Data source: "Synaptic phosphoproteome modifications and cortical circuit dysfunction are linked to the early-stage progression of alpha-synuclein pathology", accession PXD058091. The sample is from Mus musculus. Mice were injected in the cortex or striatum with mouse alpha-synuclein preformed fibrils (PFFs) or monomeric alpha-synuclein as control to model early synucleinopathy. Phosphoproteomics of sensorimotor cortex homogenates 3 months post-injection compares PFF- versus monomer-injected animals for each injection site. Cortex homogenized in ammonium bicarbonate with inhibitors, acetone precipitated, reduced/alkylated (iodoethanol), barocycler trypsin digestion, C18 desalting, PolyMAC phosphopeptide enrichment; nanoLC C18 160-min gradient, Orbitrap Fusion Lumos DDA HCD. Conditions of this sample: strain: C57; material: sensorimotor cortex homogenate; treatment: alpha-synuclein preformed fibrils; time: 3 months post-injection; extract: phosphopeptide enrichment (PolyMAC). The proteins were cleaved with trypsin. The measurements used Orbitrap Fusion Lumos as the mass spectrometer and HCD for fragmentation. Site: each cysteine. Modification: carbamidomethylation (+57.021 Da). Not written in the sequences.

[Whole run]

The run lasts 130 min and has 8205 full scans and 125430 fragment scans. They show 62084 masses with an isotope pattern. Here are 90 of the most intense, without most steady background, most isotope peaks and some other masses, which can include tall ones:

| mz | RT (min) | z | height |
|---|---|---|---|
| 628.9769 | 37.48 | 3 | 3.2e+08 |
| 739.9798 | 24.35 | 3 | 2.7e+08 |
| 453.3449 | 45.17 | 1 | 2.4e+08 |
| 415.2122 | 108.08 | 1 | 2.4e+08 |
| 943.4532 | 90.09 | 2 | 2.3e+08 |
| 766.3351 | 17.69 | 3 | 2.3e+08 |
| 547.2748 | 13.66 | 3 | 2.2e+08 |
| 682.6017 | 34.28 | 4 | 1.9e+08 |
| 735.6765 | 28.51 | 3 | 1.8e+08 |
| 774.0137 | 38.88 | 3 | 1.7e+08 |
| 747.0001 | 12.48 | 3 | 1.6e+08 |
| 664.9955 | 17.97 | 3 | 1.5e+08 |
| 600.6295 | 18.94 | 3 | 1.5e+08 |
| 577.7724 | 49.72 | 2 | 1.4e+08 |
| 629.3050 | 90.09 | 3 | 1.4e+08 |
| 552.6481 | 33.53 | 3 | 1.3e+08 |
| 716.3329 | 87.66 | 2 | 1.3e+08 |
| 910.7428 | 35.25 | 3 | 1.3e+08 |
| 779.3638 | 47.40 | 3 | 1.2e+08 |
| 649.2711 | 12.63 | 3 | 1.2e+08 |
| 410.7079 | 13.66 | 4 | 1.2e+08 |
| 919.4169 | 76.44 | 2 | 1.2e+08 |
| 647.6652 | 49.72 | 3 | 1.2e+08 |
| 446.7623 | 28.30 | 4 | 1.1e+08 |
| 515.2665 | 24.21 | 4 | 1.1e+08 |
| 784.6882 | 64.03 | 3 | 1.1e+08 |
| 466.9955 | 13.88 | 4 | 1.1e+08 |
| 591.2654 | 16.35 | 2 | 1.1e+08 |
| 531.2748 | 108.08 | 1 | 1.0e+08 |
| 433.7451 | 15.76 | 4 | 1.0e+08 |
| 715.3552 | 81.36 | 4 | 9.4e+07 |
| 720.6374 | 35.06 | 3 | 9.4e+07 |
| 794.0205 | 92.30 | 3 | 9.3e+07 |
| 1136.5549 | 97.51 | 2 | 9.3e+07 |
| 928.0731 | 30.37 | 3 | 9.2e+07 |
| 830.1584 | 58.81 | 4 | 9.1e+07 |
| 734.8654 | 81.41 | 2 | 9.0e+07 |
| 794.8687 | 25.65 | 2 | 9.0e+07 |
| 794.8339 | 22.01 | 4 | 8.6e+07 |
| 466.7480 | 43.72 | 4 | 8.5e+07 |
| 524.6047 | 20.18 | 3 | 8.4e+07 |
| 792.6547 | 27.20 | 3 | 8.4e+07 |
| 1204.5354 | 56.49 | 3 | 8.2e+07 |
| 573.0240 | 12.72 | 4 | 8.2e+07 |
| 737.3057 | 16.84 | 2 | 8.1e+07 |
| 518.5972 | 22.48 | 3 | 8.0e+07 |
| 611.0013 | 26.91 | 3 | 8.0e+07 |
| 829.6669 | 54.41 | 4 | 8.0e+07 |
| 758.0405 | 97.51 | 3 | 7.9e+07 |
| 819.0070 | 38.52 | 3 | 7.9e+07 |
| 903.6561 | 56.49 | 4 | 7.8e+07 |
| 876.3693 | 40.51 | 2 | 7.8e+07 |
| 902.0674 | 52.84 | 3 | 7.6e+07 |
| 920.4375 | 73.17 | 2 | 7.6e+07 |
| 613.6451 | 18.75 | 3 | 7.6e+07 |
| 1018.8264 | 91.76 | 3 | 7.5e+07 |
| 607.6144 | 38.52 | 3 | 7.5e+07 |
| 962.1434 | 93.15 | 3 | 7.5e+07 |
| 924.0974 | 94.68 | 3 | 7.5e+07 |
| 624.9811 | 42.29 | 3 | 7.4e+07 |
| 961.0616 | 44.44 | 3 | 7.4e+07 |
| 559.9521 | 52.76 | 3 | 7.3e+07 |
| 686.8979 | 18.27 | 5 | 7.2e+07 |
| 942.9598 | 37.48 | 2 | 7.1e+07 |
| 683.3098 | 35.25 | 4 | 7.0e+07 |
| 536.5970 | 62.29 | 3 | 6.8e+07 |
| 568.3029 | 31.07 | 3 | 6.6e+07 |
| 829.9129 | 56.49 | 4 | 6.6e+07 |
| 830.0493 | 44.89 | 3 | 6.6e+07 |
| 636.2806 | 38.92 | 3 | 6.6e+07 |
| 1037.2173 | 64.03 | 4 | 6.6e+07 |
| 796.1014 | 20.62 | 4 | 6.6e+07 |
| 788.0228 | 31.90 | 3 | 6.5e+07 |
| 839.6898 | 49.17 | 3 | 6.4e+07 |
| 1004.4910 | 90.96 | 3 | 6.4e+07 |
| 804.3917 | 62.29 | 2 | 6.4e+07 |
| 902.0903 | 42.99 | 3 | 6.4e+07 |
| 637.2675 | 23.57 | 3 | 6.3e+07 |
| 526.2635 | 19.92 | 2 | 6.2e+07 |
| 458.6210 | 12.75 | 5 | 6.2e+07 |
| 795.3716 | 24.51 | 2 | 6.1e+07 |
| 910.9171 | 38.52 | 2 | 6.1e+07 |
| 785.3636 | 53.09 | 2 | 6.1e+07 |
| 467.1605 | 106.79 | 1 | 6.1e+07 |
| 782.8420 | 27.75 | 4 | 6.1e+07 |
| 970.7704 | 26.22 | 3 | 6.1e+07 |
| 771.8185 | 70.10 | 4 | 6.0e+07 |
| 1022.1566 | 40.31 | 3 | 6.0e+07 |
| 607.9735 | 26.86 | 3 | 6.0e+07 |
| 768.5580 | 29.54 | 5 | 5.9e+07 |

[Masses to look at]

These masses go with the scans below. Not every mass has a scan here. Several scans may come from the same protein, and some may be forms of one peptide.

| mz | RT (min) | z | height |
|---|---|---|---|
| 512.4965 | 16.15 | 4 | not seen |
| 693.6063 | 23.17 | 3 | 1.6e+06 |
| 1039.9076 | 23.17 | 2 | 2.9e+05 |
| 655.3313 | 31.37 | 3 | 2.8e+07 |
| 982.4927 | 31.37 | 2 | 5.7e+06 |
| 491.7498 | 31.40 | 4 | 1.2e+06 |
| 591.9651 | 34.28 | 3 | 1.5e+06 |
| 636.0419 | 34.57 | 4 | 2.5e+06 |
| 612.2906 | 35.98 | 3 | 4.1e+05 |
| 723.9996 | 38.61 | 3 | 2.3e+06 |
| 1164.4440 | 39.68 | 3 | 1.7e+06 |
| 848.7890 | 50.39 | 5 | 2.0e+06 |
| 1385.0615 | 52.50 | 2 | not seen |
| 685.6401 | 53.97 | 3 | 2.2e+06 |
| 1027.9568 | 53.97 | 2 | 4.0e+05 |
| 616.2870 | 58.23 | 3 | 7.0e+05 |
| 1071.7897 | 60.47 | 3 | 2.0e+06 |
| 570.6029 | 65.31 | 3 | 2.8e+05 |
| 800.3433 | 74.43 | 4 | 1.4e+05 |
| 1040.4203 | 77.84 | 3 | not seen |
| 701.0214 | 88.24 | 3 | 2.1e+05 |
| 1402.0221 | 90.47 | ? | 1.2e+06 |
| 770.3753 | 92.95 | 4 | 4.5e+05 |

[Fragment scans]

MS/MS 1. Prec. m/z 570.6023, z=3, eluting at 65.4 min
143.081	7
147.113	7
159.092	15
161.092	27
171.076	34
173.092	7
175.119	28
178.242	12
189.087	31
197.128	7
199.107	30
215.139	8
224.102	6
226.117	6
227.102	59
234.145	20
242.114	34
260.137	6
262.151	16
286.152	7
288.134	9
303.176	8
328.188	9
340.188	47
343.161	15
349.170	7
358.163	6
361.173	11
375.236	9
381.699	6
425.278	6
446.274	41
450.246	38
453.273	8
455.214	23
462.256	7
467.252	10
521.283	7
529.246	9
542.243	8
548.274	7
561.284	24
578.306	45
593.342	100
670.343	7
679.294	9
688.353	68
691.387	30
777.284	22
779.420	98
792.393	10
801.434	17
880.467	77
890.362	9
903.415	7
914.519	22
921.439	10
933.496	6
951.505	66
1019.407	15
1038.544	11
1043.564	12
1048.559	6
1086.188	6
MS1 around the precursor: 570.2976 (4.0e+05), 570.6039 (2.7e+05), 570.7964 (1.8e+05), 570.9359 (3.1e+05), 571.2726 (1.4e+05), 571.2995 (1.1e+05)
Assigned peaks: 175.119 y1 +R, 303.176 y2 +Q, 450.246 y3 +F, 578.306 y4 +Q, 691.387 y5 +I, 777.284 b7, 890.362 b8 +I, 1019.407 b9 +E, 286.152 y2-17, 561.284 y4-17, 679.294 b7-98, 792.393 b8-98, 921.439 b9-98
Ranking: {"(-17.03)-QGS(+79.97)PTKDIEIQFQR": "80%", "(-17.03)-QGSPT(+79.97)KDIEIQFQR": "20%"}
The site of the modification is ambiguous.
From: Rho guanine nucleotide exchange factor TIAM2 (Tiam2, Q6ZPF3)
Likely interfering peptide: TSATWFALSR (2+), giving 189.087 b2, 262.151 y2, 361.173 b4, 375.236 y3, 446.274 y4, 593.342 y5, 779.420 y6, 880.467 y7, 951.505 y8

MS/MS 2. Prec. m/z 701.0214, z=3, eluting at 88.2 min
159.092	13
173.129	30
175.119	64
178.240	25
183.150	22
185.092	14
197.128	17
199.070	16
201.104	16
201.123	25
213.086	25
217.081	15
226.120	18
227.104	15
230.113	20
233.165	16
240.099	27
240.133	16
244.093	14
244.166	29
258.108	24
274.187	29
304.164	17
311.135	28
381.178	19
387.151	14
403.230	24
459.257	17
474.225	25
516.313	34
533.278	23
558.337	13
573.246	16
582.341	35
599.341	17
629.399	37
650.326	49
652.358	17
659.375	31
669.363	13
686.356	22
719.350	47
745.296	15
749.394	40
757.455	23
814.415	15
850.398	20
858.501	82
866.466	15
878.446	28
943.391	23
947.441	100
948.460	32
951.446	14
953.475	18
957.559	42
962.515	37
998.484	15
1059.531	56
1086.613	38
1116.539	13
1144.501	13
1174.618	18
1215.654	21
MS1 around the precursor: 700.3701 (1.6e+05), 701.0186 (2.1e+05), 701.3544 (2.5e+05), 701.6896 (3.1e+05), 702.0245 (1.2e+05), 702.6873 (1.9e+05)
Assigned peaks: 175.119 y1 +R, 304.164 y2 +E, 403.230 y3 +V, 516.313 y4 +L, 629.399 y5 +L, 757.455 y6 +Q, 858.501 y7 +T, 957.559 y8 +V, 1086.613 y9 +E, 258.108 b2 +EQ, 745.296 b7, 878.446 y16-17^2+, 240.099 b2-18, 311.135 b3-18, 230.113 a2
Ranking: {"EQAADTEAAQEVTQLLVER": "99%"}
From: AP-3 complex subunit delta-1 (Ap3d1, O54774)

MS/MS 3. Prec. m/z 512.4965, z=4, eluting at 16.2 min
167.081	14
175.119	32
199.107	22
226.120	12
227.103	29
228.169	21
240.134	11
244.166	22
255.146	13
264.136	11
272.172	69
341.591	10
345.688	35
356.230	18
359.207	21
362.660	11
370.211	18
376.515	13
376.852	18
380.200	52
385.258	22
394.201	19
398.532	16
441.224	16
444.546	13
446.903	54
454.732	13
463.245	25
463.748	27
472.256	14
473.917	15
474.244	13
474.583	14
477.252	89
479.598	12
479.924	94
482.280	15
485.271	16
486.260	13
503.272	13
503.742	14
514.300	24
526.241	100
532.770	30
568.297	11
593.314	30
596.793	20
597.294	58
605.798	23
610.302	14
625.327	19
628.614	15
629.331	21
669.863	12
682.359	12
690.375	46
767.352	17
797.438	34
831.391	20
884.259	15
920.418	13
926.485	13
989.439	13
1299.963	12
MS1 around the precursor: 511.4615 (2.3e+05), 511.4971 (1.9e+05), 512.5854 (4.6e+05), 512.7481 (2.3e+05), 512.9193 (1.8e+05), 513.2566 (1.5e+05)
Assigned peaks: 175.119 y1 +R, 272.172 y2 +P, 385.258 y3 +I, 514.300 y4 +E, 629.331 y5 +D, 831.391 y7 +SD, 989.439 y9 +SA, 767.352 b15^2+, 255.146 y2-17, 240.134 b2-17
Ranking: {"KQGGGDHQIHSASDDEIPR": "90%"}
From: BTB/POZ domain-containing protein 8 (Btbd8, D3YUB6)

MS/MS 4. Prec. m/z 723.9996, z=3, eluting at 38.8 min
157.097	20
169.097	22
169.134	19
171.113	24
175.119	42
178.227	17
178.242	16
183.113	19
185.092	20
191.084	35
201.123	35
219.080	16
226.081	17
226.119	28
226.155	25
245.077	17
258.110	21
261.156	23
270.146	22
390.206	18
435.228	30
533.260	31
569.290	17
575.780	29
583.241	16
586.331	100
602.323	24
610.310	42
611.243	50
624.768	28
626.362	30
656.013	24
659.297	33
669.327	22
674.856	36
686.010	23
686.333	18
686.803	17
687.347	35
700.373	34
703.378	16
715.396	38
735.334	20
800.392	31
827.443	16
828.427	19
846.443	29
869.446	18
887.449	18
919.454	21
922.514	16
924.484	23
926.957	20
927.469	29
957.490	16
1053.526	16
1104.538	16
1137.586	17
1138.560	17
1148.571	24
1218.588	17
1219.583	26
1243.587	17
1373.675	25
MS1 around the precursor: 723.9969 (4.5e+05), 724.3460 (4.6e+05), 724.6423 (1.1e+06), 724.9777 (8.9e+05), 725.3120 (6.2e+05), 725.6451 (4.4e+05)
Assigned peaks: 175.119 y1 +R, 390.206 y3 +SQ, 586.331 y5 +PV, 700.373 y6 +N, 828.427 y7 +Q, 219.080 b2 +SM, 926.957 y16-98^2+, 686.333 b6-98, 191.084 a2
Ranking: {"SMES(+79.97)LRQDSLNQNPVSQR via the M+1 peak": "55%", "SMESLRQDS(+79.97)LNQNPVSQR via the M+1 peak": "30%", "other": "15%"}
The site of the modification is ambiguous.
From: Glutamate receptor ionotropic, NMDA 2A (Grin2a, P35436)

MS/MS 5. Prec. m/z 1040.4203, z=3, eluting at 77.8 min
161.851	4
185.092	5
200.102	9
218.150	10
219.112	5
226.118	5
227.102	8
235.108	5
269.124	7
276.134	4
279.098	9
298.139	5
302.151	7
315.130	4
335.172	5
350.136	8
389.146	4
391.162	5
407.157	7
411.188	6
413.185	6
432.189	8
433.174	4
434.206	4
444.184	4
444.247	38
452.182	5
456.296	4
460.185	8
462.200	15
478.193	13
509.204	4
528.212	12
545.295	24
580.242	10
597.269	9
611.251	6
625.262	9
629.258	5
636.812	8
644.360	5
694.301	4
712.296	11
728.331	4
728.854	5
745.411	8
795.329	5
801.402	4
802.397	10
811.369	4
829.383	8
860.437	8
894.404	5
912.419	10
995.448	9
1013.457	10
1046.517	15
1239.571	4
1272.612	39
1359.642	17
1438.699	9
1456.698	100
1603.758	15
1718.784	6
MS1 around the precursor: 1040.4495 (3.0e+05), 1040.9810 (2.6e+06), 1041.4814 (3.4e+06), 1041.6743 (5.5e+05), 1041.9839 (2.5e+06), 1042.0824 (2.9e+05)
Assigned peaks: none made
Ranking: no reliable match

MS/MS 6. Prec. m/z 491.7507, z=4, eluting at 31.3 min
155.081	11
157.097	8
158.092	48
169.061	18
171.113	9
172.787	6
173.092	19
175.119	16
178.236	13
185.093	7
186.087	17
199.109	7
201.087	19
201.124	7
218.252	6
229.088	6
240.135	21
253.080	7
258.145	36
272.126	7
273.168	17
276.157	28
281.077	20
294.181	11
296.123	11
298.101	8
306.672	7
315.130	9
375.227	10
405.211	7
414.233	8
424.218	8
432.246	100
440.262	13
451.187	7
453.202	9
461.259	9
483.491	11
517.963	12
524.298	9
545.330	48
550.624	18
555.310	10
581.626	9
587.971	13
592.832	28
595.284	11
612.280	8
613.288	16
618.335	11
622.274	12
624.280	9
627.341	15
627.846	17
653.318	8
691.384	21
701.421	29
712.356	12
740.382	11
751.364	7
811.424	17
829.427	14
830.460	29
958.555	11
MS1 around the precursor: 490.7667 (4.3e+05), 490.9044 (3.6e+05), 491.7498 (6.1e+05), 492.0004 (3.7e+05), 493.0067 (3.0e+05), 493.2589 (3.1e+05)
Assigned peaks: 276.157 y2 +EK, 375.227 y3 +V, 432.246 y4 +G, 545.330 y5 +L, 273.168 y5^2+, 701.421 y7 +GV, 830.460 y8 +E, 958.555 y9 +K, 592.832 y11^2+ +PE, 740.382 y13^2+ +KS(+79.97), 550.624 y15^3+ +AV, 186.087 b2 +NA, 315.130 b3 +E, 258.145 y2-18, 414.233 y4-18, 627.341 y12-98^2+, 691.384 y13-98^2+, 169.061 b2-17, 298.101 b3-17, 158.092 a2, 157.097 internal GV, 171.113 internal AV, 173.092 internal AE-28, 201.087 internal AE, 272.126 internal AEA, 627.846 y12-98^2+ M+1
Ranking: {"NAEAVKS(+79.97)PEKEGVLGVEK": "99%"}
From: AP-3 complex subunit delta-1 (Ap3d1, O54774)

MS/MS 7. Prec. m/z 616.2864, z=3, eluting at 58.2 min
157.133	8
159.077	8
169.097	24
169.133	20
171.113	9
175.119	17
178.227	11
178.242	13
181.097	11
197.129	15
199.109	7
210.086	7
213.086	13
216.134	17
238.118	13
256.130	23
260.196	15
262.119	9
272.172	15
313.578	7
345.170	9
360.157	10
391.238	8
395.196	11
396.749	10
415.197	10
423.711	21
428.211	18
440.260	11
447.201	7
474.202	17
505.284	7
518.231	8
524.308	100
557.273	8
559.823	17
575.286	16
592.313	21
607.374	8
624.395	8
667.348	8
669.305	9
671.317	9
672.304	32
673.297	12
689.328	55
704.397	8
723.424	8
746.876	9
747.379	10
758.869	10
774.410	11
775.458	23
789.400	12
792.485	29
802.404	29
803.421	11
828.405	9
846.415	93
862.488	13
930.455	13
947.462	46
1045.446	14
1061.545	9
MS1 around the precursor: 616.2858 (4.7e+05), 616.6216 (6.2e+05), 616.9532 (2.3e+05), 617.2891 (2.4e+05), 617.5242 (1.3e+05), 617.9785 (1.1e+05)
Assigned peaks: 260.196 y2 +LK, 391.238 y3 +M, 505.284 y4 +N, 592.313 y5 +S, 1045.446 y9, 216.134 b2 +KS, 428.211 b4 +PD, 575.286 b5 +F, 689.328 b6 +N, 345.170 b6^2+, 802.404 b7 +L, 789.400 y7-98, 395.196 y7-98^2+, 846.415 y8-98, 423.711 y8-98^2+, 947.462 y9-98, 199.109 b2-17, 557.273 b5-18, 671.317 b6-18, 672.304 b6-17, 774.410 a7, 159.077 internal TG, 213.086 internal PD, 262.119 internal FN, 360.157 internal PDF, 474.202 internal PDFN
Ranking: {"KSPDFNLTGS(+79.97)QSNMLK": "99%"}
From: Glutamate receptor ionotropic, NMDA 2A (Grin2a, P35436)

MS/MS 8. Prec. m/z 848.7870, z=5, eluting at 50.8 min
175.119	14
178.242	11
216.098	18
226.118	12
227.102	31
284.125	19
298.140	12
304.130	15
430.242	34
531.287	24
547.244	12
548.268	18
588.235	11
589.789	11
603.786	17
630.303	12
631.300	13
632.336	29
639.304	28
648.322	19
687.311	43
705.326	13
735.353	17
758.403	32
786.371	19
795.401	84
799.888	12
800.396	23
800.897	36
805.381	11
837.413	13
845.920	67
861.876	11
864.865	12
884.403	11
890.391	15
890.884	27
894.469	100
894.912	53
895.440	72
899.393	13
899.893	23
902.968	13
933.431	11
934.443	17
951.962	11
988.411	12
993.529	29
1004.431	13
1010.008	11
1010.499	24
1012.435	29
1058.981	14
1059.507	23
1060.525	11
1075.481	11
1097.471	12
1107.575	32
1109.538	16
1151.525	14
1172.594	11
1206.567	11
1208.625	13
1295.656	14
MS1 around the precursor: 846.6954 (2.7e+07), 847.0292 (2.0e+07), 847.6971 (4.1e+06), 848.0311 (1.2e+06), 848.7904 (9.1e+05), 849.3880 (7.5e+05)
Assigned peaks: 548.268 y5, 758.403 y7 +PL, 894.912 y15^2+, 1058.981 y18^2+ +SQI, 648.322 b5, 735.353 b6 +S, 547.244 b9^2+ +PCT, 1206.567 b10 +L, 603.786 b10^2+, 639.304 b11^2+ +A, 899.393 b16^2+, 1012.435 b18^2+ +PE, 845.920 y15-98^2+, 1010.008 y18-98^2+, 1172.594 y21-98^2+, 630.303 b5-18, 631.300 b5-17, 1075.481 b9-18, 861.876 b15-18^2+, 890.391 b16-18^2+, 890.884 b16-17^2+, 284.125 internal GPE, 899.893 b16^2+ M+1
Ranking: {"QRPHESPCTLACDTSGPEVSQIPCRPQPQS(+79.97)PLGSQEK via the M+1 peak": "90%"}
From: BTB/POZ domain-containing protein 8 (Btbd8, D3YUB6)

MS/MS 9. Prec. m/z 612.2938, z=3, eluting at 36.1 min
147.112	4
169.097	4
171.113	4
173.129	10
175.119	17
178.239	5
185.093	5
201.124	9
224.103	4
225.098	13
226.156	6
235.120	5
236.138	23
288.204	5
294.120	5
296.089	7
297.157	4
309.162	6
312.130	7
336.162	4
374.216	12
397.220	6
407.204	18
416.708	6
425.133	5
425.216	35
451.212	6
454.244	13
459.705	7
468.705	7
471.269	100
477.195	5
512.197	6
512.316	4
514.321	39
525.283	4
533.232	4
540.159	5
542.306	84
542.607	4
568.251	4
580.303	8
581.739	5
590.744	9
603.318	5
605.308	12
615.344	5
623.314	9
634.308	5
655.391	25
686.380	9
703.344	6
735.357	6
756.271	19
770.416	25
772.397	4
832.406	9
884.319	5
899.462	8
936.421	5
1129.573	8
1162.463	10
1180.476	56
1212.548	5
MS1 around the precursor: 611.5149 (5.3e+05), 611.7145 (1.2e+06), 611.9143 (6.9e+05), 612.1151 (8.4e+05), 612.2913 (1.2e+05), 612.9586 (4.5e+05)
Assigned peaks: 175.119 y1 +R, 374.216 y3 +AQ, 471.269 y4 +P, 236.138 y4^2+, 542.306 y5 +A, 655.391 y6 +I, 770.416 y7 +D, 899.462 y8 +E, 1212.548 y11 +ES(-18.01)D, 225.098 b2 +HS, 312.130 b3 +S, 425.216 b4 +L, 623.314 b6 +PT, 468.705 b9^2+ +ES(-18.01)D, 533.232 b10^2+ +E, 1180.476 b11 +D, 590.744 b11^2+, 454.244 y4-17, 525.283 y5-17, 294.120 b3-18, 407.204 b4-18, 605.308 b6-18, 459.705 b9-18^2+, 1162.463 b11-18, 581.739 b11-18^2+, 397.220 a4, 169.097 internal AP, 173.129 internal SL-28, 201.124 internal SL, 297.157 internal PAQ, 512.197 internal PTES(-18.01)D
Ranking: {"HSSLPTES(-18.01)DEDIAPAQR": "50%", "HSSLPTE(-18.01)SDEDIAPAQR": "20%", "HSSLPTESD(-18.01)EDIAPAQR": "15%", "other": "15%"}
The site of the modification is ambiguous.
From: AP-3 complex subunit delta-1 (Ap3d1, O54774)

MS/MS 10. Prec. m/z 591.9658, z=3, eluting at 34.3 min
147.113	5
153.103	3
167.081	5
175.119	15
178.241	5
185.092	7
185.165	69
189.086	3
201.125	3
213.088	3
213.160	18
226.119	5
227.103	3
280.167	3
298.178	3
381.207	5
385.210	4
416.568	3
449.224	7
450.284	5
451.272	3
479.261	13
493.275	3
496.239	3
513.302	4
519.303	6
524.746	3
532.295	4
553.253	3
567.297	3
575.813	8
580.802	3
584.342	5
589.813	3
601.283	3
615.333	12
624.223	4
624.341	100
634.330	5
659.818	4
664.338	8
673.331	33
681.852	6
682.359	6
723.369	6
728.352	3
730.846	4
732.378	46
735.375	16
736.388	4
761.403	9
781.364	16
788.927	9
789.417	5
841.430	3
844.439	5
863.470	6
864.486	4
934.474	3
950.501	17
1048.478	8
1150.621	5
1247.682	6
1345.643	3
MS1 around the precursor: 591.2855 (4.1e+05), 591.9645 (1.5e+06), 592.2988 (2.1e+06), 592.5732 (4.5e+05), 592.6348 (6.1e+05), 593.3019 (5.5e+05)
Assigned peaks: 175.119 y1 +R, 450.284 y3 +FK, 1048.478 y8, 524.746 y8^2+, 1345.643 y11 +PSL, 673.331 y11^2+, 730.846 y12^2+ +D, 781.364 y13^2+ +T, 213.160 b2 +VI, 519.303 y4-98, 634.330 y5-98, 735.375 y6-98, 863.470 y7-98, 950.501 y8-98, 532.295 y9-98^2+, 1150.621 y10-98, 575.813 y10-98^2+, 1247.682 y11-98, 624.341 y11-98^2+, 681.852 y12-98^2+, 732.378 y13-98^2+, 788.927 y14-98^2+, 185.165 a2, 167.081 internal PS-18, 185.092 internal PS, 201.125 internal SL, 213.088 internal DP, 280.167 internal PSL-18, 298.178 internal PSL, 385.210 internal PSLS, 513.302 internal PSLSK, 682.359 y12-98^2+ M+1
Ranking: {"VITDPSLSKTDS(+79.97)FKR": "98%"}
From: Dual E2 ubiquitin-conjugating enzyme/E3 ubiquitin-protein ligase BIRC6 (Birc6, O88738)

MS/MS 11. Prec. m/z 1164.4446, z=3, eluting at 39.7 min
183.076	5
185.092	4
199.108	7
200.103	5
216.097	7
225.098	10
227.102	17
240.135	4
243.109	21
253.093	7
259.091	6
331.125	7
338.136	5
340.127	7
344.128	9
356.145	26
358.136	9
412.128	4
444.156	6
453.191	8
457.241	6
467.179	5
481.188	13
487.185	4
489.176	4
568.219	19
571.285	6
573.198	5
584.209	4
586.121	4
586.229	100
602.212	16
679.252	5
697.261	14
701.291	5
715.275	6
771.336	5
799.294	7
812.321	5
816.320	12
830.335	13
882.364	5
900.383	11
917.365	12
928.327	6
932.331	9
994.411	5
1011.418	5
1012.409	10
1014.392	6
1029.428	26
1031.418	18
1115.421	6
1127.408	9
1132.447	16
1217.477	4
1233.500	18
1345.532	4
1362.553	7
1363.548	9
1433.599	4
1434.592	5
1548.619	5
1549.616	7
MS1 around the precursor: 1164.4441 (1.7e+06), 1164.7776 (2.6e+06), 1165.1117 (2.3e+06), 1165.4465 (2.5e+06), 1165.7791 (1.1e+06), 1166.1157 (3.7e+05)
Assigned peaks: 243.109 y2 +HS, 358.136 y3 +D, 489.176 y4 +M, 586.229 y5 +P, 715.275 y6 +E, 816.320 y7 +T, 917.365 y8 +T, 1031.418 y9 +N, 1132.447 y10 +T, 1233.500 y11 +T, 1362.553 y12 +E, 1433.599 y13 +A, 1548.619 y14 +D, 882.364 y16^2+ +SQ, 200.103 b2 +AQ, 457.241 b4 +KE, 571.285 b5 +N, 1127.408 b9, 225.098 y2-18, 340.127 y3-18, 568.219 y5-18, 697.261 y6-18, 1014.392 y9-17, 1115.421 y10-17, 1345.532 y12-17, 830.335 y15-17^2+, 183.076 b2-17, 771.336 b7-98, 900.383 b8-98, 1029.428 b9-98, 199.108 internal EP-28, 216.097 internal SQ, 227.102 internal EP, 253.093 internal DH, 259.091 internal EE, 331.125 internal DSQ, 338.136 internal EEP-18, 344.128 internal PMD, 356.145 internal EEP, 481.188 internal PMDH, 487.185 internal MEEP, 602.212 internal PEEMD, 1363.548 y12 M+1, 1434.592 y13 M+1, 1549.616 y14 M+1
Ranking: {"AQKENS(+79.97)MEEPEEMDSQDAETTNTTEPMDHS": "99%"}
From: Deubiquitinating protein VCPIP1 (Vcpip1, Q8CDG3)

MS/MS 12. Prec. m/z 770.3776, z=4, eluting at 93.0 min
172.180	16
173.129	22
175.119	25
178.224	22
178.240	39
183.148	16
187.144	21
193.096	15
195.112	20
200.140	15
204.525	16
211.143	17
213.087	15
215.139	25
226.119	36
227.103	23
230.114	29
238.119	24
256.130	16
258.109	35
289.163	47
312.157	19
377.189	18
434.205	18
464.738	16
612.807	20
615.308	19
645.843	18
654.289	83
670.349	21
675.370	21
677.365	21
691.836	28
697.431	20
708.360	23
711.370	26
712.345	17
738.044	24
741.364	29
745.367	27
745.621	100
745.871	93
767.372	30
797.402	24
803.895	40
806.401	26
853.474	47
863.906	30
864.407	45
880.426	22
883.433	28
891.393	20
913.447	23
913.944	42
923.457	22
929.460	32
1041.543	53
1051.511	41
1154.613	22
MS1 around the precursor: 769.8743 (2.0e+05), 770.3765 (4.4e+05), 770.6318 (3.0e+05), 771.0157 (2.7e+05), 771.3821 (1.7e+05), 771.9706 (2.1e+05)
Assigned peaks: 175.119 y1 +R, 289.163 y2 +N, 654.289 y5 +YSD, 767.372 y6 +I, 1051.511 y9 +GNL, 806.401 y14^2+, 863.906 y15^2+ +D, 913.447 y16^2+ +V, 258.109 b3 +AAD, 797.402 y14-18^2+, 464.738 b9-98^2+, 1041.543 b10-98, 883.433 b16-18^2+, 230.114 a3, 864.407 y15^2+ M+1, 913.944 y16^2+ M+1
Ranking: {"AADFIQRGS(+79.97)LIVDMVSDKGNLIYSDNR via the M+1 peak": "85%", "other": "15%"}
From: Glutamate receptor ionotropic, NMDA 2A (Grin2a, P35436)

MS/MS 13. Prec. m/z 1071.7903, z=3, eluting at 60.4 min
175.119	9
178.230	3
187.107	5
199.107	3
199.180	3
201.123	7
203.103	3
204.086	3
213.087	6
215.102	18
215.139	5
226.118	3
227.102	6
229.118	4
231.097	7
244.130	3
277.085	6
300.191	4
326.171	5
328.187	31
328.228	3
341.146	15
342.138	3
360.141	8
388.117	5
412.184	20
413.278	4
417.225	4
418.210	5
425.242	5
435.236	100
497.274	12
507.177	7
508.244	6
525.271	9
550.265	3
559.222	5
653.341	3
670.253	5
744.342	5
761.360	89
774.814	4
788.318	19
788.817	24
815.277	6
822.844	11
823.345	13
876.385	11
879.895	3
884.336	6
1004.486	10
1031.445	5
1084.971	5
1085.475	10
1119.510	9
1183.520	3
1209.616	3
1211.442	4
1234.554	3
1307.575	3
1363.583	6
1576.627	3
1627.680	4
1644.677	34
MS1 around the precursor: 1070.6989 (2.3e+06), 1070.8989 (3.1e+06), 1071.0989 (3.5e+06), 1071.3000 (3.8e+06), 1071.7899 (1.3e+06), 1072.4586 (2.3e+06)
Assigned peaks: 175.119 y1 +R, 435.236 y3 +PY, 550.265 y4 +D, 761.360 y6 +PN, 876.385 y7 +D, 1004.486 y8 +K, 1119.510 y9 +D, 1234.554 y10 +D, 1363.583 y11 +E, 215.102 b2 +VD, 328.187 b3 +I, 417.225 y3-18, 418.210 y3-17, 744.342 y6-17, 1644.677 y14-98, 822.844 y14-98^2+, 1084.971 y19-98^2+, 653.341 b6-18, 187.107 a2, 300.191 a3, 199.107 internal PE-28, 201.123 internal DI-28, 203.103 internal TE-28, 213.087 internal DP, 215.139 internal IT, 227.102 internal PE, 229.118 internal DI, 231.097 internal TE, 244.130 internal DK, 277.085 internal EM(+15.99), 341.146 internal PEN, 360.141 internal TEE, 412.184 internal PENA, 507.177 internal TEEM(+15.99), 525.271 internal PENAL, 823.345 y14-98^2+ M+1, 1085.475 y19-98^2+ M+1
Ranking: {"VDIITEEM(+15.99)PENALPS(+79.97)DEDDKDPNDPYR": "99%"}
From: AP-3 complex subunit delta-1 (Ap3d1, O54774)

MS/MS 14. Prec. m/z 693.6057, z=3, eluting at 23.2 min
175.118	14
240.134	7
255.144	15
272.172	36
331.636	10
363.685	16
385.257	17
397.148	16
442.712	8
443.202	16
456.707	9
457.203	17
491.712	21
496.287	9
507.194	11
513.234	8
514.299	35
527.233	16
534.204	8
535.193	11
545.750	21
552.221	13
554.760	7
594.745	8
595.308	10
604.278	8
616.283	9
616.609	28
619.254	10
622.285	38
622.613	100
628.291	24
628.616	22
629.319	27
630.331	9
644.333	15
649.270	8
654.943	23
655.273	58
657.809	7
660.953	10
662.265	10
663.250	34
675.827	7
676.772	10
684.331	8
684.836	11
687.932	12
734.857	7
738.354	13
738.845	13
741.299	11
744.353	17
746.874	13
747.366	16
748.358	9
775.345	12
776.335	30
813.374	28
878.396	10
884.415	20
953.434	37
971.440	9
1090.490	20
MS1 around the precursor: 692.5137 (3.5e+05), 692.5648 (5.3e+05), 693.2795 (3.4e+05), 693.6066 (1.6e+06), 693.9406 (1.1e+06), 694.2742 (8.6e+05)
Against scan 3, the neutral mass is about 31.84 Da heavier. The peaks in common include that scan's y1, y2, y3 and y4.
Assigned peaks: 175.118 y1 +R, 272.172 y2 +P, 385.257 y3 +I, 514.299 y4 +E, 744.353 y6 +DD, 552.221 b6, 255.144 y2-17, 496.287 y4-18, 813.374 y7-98, 884.415 y8-98, 442.712 y8-98^2+, 397.148 b5-18, 534.204 b6-18, 535.193 b6-17, 662.265 b7-18, 663.250 b7-17, 331.636 b7-18^2+, 775.345 b8-18, 776.335 b8-17, 456.707 b9-18^2+, 457.203 b9-17^2+, 687.932 prec-17^3+
Ranking: {"QGGGDHQIHS(+79.97)AS(+79.97)DDEIPR": "99%"}
From: BTB/POZ domain-containing protein 8 (Btbd8, D3YUB6)

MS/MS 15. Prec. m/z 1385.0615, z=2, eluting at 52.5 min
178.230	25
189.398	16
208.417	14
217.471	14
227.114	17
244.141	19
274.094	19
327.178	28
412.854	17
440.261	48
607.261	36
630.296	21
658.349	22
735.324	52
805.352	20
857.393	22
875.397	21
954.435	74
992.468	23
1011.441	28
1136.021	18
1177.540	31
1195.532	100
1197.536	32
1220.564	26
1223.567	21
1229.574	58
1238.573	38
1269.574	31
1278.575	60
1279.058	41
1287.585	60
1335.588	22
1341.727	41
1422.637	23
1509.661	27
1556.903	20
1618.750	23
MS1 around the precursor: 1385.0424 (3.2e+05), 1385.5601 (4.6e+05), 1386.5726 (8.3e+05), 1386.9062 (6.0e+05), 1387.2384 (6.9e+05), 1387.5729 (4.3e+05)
Assigned peaks: 658.349 y6, 875.397 y8 +GC, 1177.540 y11 +QSS, 1278.575 y12 +T, 1335.588 y13 +G, 1422.637 y14 +S, 1509.661 y15 +S, 244.141 y2-18, 857.393 y8-18
Ranking: {"GNSLDSDECS(+79.97)LSSGTQSSGCPVAESR via the M+2 peak": "35%", "GNS(+79.97)LDSDECSLSSGTQSSGCPVAESR via the M+2 peak": "30%", "GNSLDS(+79.97)DECSLSSGTQSSGCPVAESR via the M+2 peak": "20%", "other": "15%"}
The site of the modification is ambiguous.
From: Rho guanine nucleotide exchange factor TIAM2 (Tiam2, Q6ZPF3)

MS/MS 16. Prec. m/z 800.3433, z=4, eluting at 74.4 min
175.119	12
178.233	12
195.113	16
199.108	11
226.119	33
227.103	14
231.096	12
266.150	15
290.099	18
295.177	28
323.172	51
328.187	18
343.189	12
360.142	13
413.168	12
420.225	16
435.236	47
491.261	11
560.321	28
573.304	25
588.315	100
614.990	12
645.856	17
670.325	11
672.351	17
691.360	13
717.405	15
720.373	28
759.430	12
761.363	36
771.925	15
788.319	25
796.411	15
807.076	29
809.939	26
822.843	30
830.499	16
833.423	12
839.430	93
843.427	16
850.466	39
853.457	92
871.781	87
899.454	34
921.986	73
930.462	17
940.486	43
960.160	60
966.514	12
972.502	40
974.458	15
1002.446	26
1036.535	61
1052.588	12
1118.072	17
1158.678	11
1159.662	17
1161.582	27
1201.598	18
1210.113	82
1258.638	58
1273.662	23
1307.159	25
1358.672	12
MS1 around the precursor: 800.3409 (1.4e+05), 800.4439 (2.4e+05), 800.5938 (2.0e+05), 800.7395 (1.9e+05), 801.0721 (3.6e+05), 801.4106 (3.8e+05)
Assigned peaks: 175.119 y1 +R, 435.236 y3 +PY, 761.363 y6 +PND, 328.187 b3 +VDI, 822.843 y14-98^2+
Ranking: {"VDIITEEMPENALPS(+79.97)DEDDKDPNDPYR via the M+1 peak": "30%", "other": "70%"}
From: AP-3 complex subunit delta-1 (Ap3d1, O54774), if the peptide is right

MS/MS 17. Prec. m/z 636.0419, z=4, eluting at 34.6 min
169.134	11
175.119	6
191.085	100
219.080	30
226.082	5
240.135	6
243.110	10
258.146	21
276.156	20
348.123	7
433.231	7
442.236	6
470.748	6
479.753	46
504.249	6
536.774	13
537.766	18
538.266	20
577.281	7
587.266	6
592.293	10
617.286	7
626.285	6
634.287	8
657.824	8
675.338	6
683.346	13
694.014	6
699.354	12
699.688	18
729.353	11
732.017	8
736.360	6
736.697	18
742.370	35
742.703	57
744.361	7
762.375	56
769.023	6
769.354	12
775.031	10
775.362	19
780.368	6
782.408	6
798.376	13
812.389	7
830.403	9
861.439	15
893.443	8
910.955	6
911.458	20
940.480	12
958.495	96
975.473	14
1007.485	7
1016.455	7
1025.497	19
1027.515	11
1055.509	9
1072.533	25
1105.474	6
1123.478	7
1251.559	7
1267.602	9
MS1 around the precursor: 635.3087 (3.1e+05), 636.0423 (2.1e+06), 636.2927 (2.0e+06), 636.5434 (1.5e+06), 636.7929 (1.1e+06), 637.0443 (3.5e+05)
Assigned peaks: 276.156 y2 +EK, 675.338 y5 +QRD, 762.375 y6 +S, 861.439 y7 +V, 958.495 y8 +P, 479.753 y8^2+, 1072.533 y9 +N, 536.774 y9^2+, 657.824 y11^2+ +NQ, 732.017 y18^3+, 775.031 y19^3+ +E, 219.080 b2 +SM, 348.123 b3 +E, 258.146 y2-18, 744.361 y6-18, 940.480 y8-18, 470.748 y8-18^2+, 1055.509 y9-17, 592.293 y10-17^2+, 1016.455 b9-98, 191.085 a2, 243.110 internal NQ, 683.346 internal PVSQRD, 775.362 y19^3+ M+1
Ranking: {"SMESLRQDS(+79.97)LNQNPVSQRDEK": "55%", "SMES(+79.97)LRQDSLNQNPVSQRDEK": "45%"}
The site of the modification is ambiguous.
From: Glutamate receptor ionotropic, NMDA 2A (Grin2a, P35436)

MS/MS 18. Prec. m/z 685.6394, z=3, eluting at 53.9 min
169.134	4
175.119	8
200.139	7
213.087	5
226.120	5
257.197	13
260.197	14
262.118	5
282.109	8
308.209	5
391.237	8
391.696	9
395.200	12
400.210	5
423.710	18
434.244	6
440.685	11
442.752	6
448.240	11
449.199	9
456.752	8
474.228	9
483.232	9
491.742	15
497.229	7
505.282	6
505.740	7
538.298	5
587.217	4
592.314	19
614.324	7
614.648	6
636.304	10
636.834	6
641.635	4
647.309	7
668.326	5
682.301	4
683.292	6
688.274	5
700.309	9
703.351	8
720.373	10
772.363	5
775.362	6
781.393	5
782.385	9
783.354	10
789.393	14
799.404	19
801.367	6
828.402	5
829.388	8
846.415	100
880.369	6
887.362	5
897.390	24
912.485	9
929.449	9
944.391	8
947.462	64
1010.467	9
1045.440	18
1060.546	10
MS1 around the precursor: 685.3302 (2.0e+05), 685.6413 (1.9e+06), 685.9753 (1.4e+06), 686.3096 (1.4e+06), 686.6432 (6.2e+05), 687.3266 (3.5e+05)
Relative to scan 7, the neutral mass is about 208.06 Da heavier. Shared peaks include scan 7's y2, y3, y4, y5 and y9. Moved by the same mass, divided by the ion's charge: that scan's b5 to 783.354 (b6 here), b6 to 897.390 (b7 here), b6^2+ to 449.199 (b7^2+ here), b7 to 1010.467 (b8 here).
Assigned peaks: 260.197 y2 +LK, 391.237 y3 +M, 505.282 y4 +N, 592.314 y5 +S, 720.373 y6 +Q, 887.362 y7 +S(+79.97), 944.391 y8 +G, 1045.440 y9 +T, 257.197 b2 +KK, 783.354 b6, 897.390 b7 +N, 449.199 b7^2+, 1010.467 b8 +L, 505.740 b8^2+, 703.351 y6-17, 789.393 y7-98, 395.200 y7-98^2+, 846.415 y8-98, 423.710 y8-98^2+, 947.462 y9-98, 1060.546 y10-98, 538.298 b5-98, 799.404 b7-98, 880.369 b7-17, 400.210 b7-98^2+, 440.685 b7-17^2+, 912.485 b8-98, 456.752 b8-98^2+, 497.229 b8-17^2+, 213.087 internal PD, 262.118 internal FN
Ranking: {"KKS(+79.97)PDFNLTGS(+79.97)QSNMLK": "99%"}
From: Glutamate receptor ionotropic, NMDA 2A (Grin2a, P35436)

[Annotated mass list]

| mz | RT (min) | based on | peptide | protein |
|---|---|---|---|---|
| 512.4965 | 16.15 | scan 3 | KQGGGDHQIHSASDDEIPR | Btbd8 |
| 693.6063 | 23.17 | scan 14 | QGGGDHQIHS(+79.97)AS(+79.97)DDEIPR | Btbd8 |
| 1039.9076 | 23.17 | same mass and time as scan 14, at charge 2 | QGGGDHQIHS(+79.97)AS(+79.97)DDEIPR | Btbd8 |
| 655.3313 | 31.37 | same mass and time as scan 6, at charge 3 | NAEAVKS(+79.97)PEKEGVLGVEK | Ap3d1 |
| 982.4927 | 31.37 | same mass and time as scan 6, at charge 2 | NAEAVKS(+79.97)PEKEGVLGVEK | Ap3d1 |
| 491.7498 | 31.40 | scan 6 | NAEAVKS(+79.97)PEKEGVLGVEK | Ap3d1 |
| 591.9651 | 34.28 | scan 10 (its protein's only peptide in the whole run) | VITDPSLSKTDS(+79.97)FKR | Birc6 (rests on one peptide) |
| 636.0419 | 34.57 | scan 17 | SMESLRQDS(+79.97)LNQNPVSQRDEK (site uncertain) | Grin2a |
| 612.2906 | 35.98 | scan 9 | HSSLPTES(-18.01)DEDIAPAQR (site uncertain) | Ap3d1 |
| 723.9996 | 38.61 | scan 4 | SMES(+79.97)LRQDSLNQNPVSQR via the M+1 peak (site uncertain) | Grin2a |
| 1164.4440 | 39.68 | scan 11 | AQKENS(+79.97)MEEPEEMDSQDAETTNTTEPMDHS | Vcpip1 |
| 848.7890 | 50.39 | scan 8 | QRPHESPCTLACDTSGPEVSQIPCRPQPQS(+79.97)PLGSQEK via the M+1 peak | Btbd8 |
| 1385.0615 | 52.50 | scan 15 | GNSLDSDECS(+79.97)LSSGTQSSGCPVAESR via the M+2 peak (site uncertain) | Tiam2 |
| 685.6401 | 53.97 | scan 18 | KKS(+79.97)PDFNLTGS(+79.97)QSNMLK | Grin2a |
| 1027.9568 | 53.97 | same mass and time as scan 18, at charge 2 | KKS(+79.97)PDFNLTGS(+79.97)QSNMLK | Grin2a |
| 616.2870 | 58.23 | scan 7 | KSPDFNLTGS(+79.97)QSNMLK | Grin2a |
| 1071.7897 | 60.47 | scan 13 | VDIITEEM(+15.99)PENALPS(+79.97)DEDDKDPNDPYR | Ap3d1 |
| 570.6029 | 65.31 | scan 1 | (-17.03)-QGS(+79.97)PTKDIEIQFQR (site uncertain) | Tiam2 |
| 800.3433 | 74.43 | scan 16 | VDIITEEMPENALPS(+79.97)DEDDKDPNDPYR via the M+1 peak (only a guess) | Ap3d1, if the peptide is right |
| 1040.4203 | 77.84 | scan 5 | no label | - |
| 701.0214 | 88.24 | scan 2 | EQAADTEAAQEVTQLLVER | Ap3d1 |
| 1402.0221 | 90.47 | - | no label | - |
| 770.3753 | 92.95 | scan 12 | AADFIQRGS(+79.97)LIVDMVSDKGNLIYSDNR via the M+1 peak | Grin2a |

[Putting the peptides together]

- Scans 1 and 15: 2 peptides of Rho guanine nucleotide exchange factor TIAM2 (Tiam2, Q6ZPF3). These scans cover residues 1534-1559 and 1602-1615 of its 1715 residues.
- Scans 2, 6, 9 and 13: 4 peptides of AP-3 complex subunit delta-1 (Ap3d1, O54774). These scans cover residues 538-556, 753-796 and 819-836 of its 1199 residues. Scan 16 may belong here too.
- Scans 3, 8 and 14: 3 peptides of BTB/POZ domain-containing protein 8 (Btbd8, D3YUB6). These scans cover residues 964-1000 and 1285-1303 of its 1751 residues.
- Scans 4, 7, 12, 17 and 18: 5 peptides of Glutamate receptor ionotropic, NMDA 2A (Grin2a, P35436). These scans cover residues 880-896, 921-947 and 1017-1037 of its 1464 residues.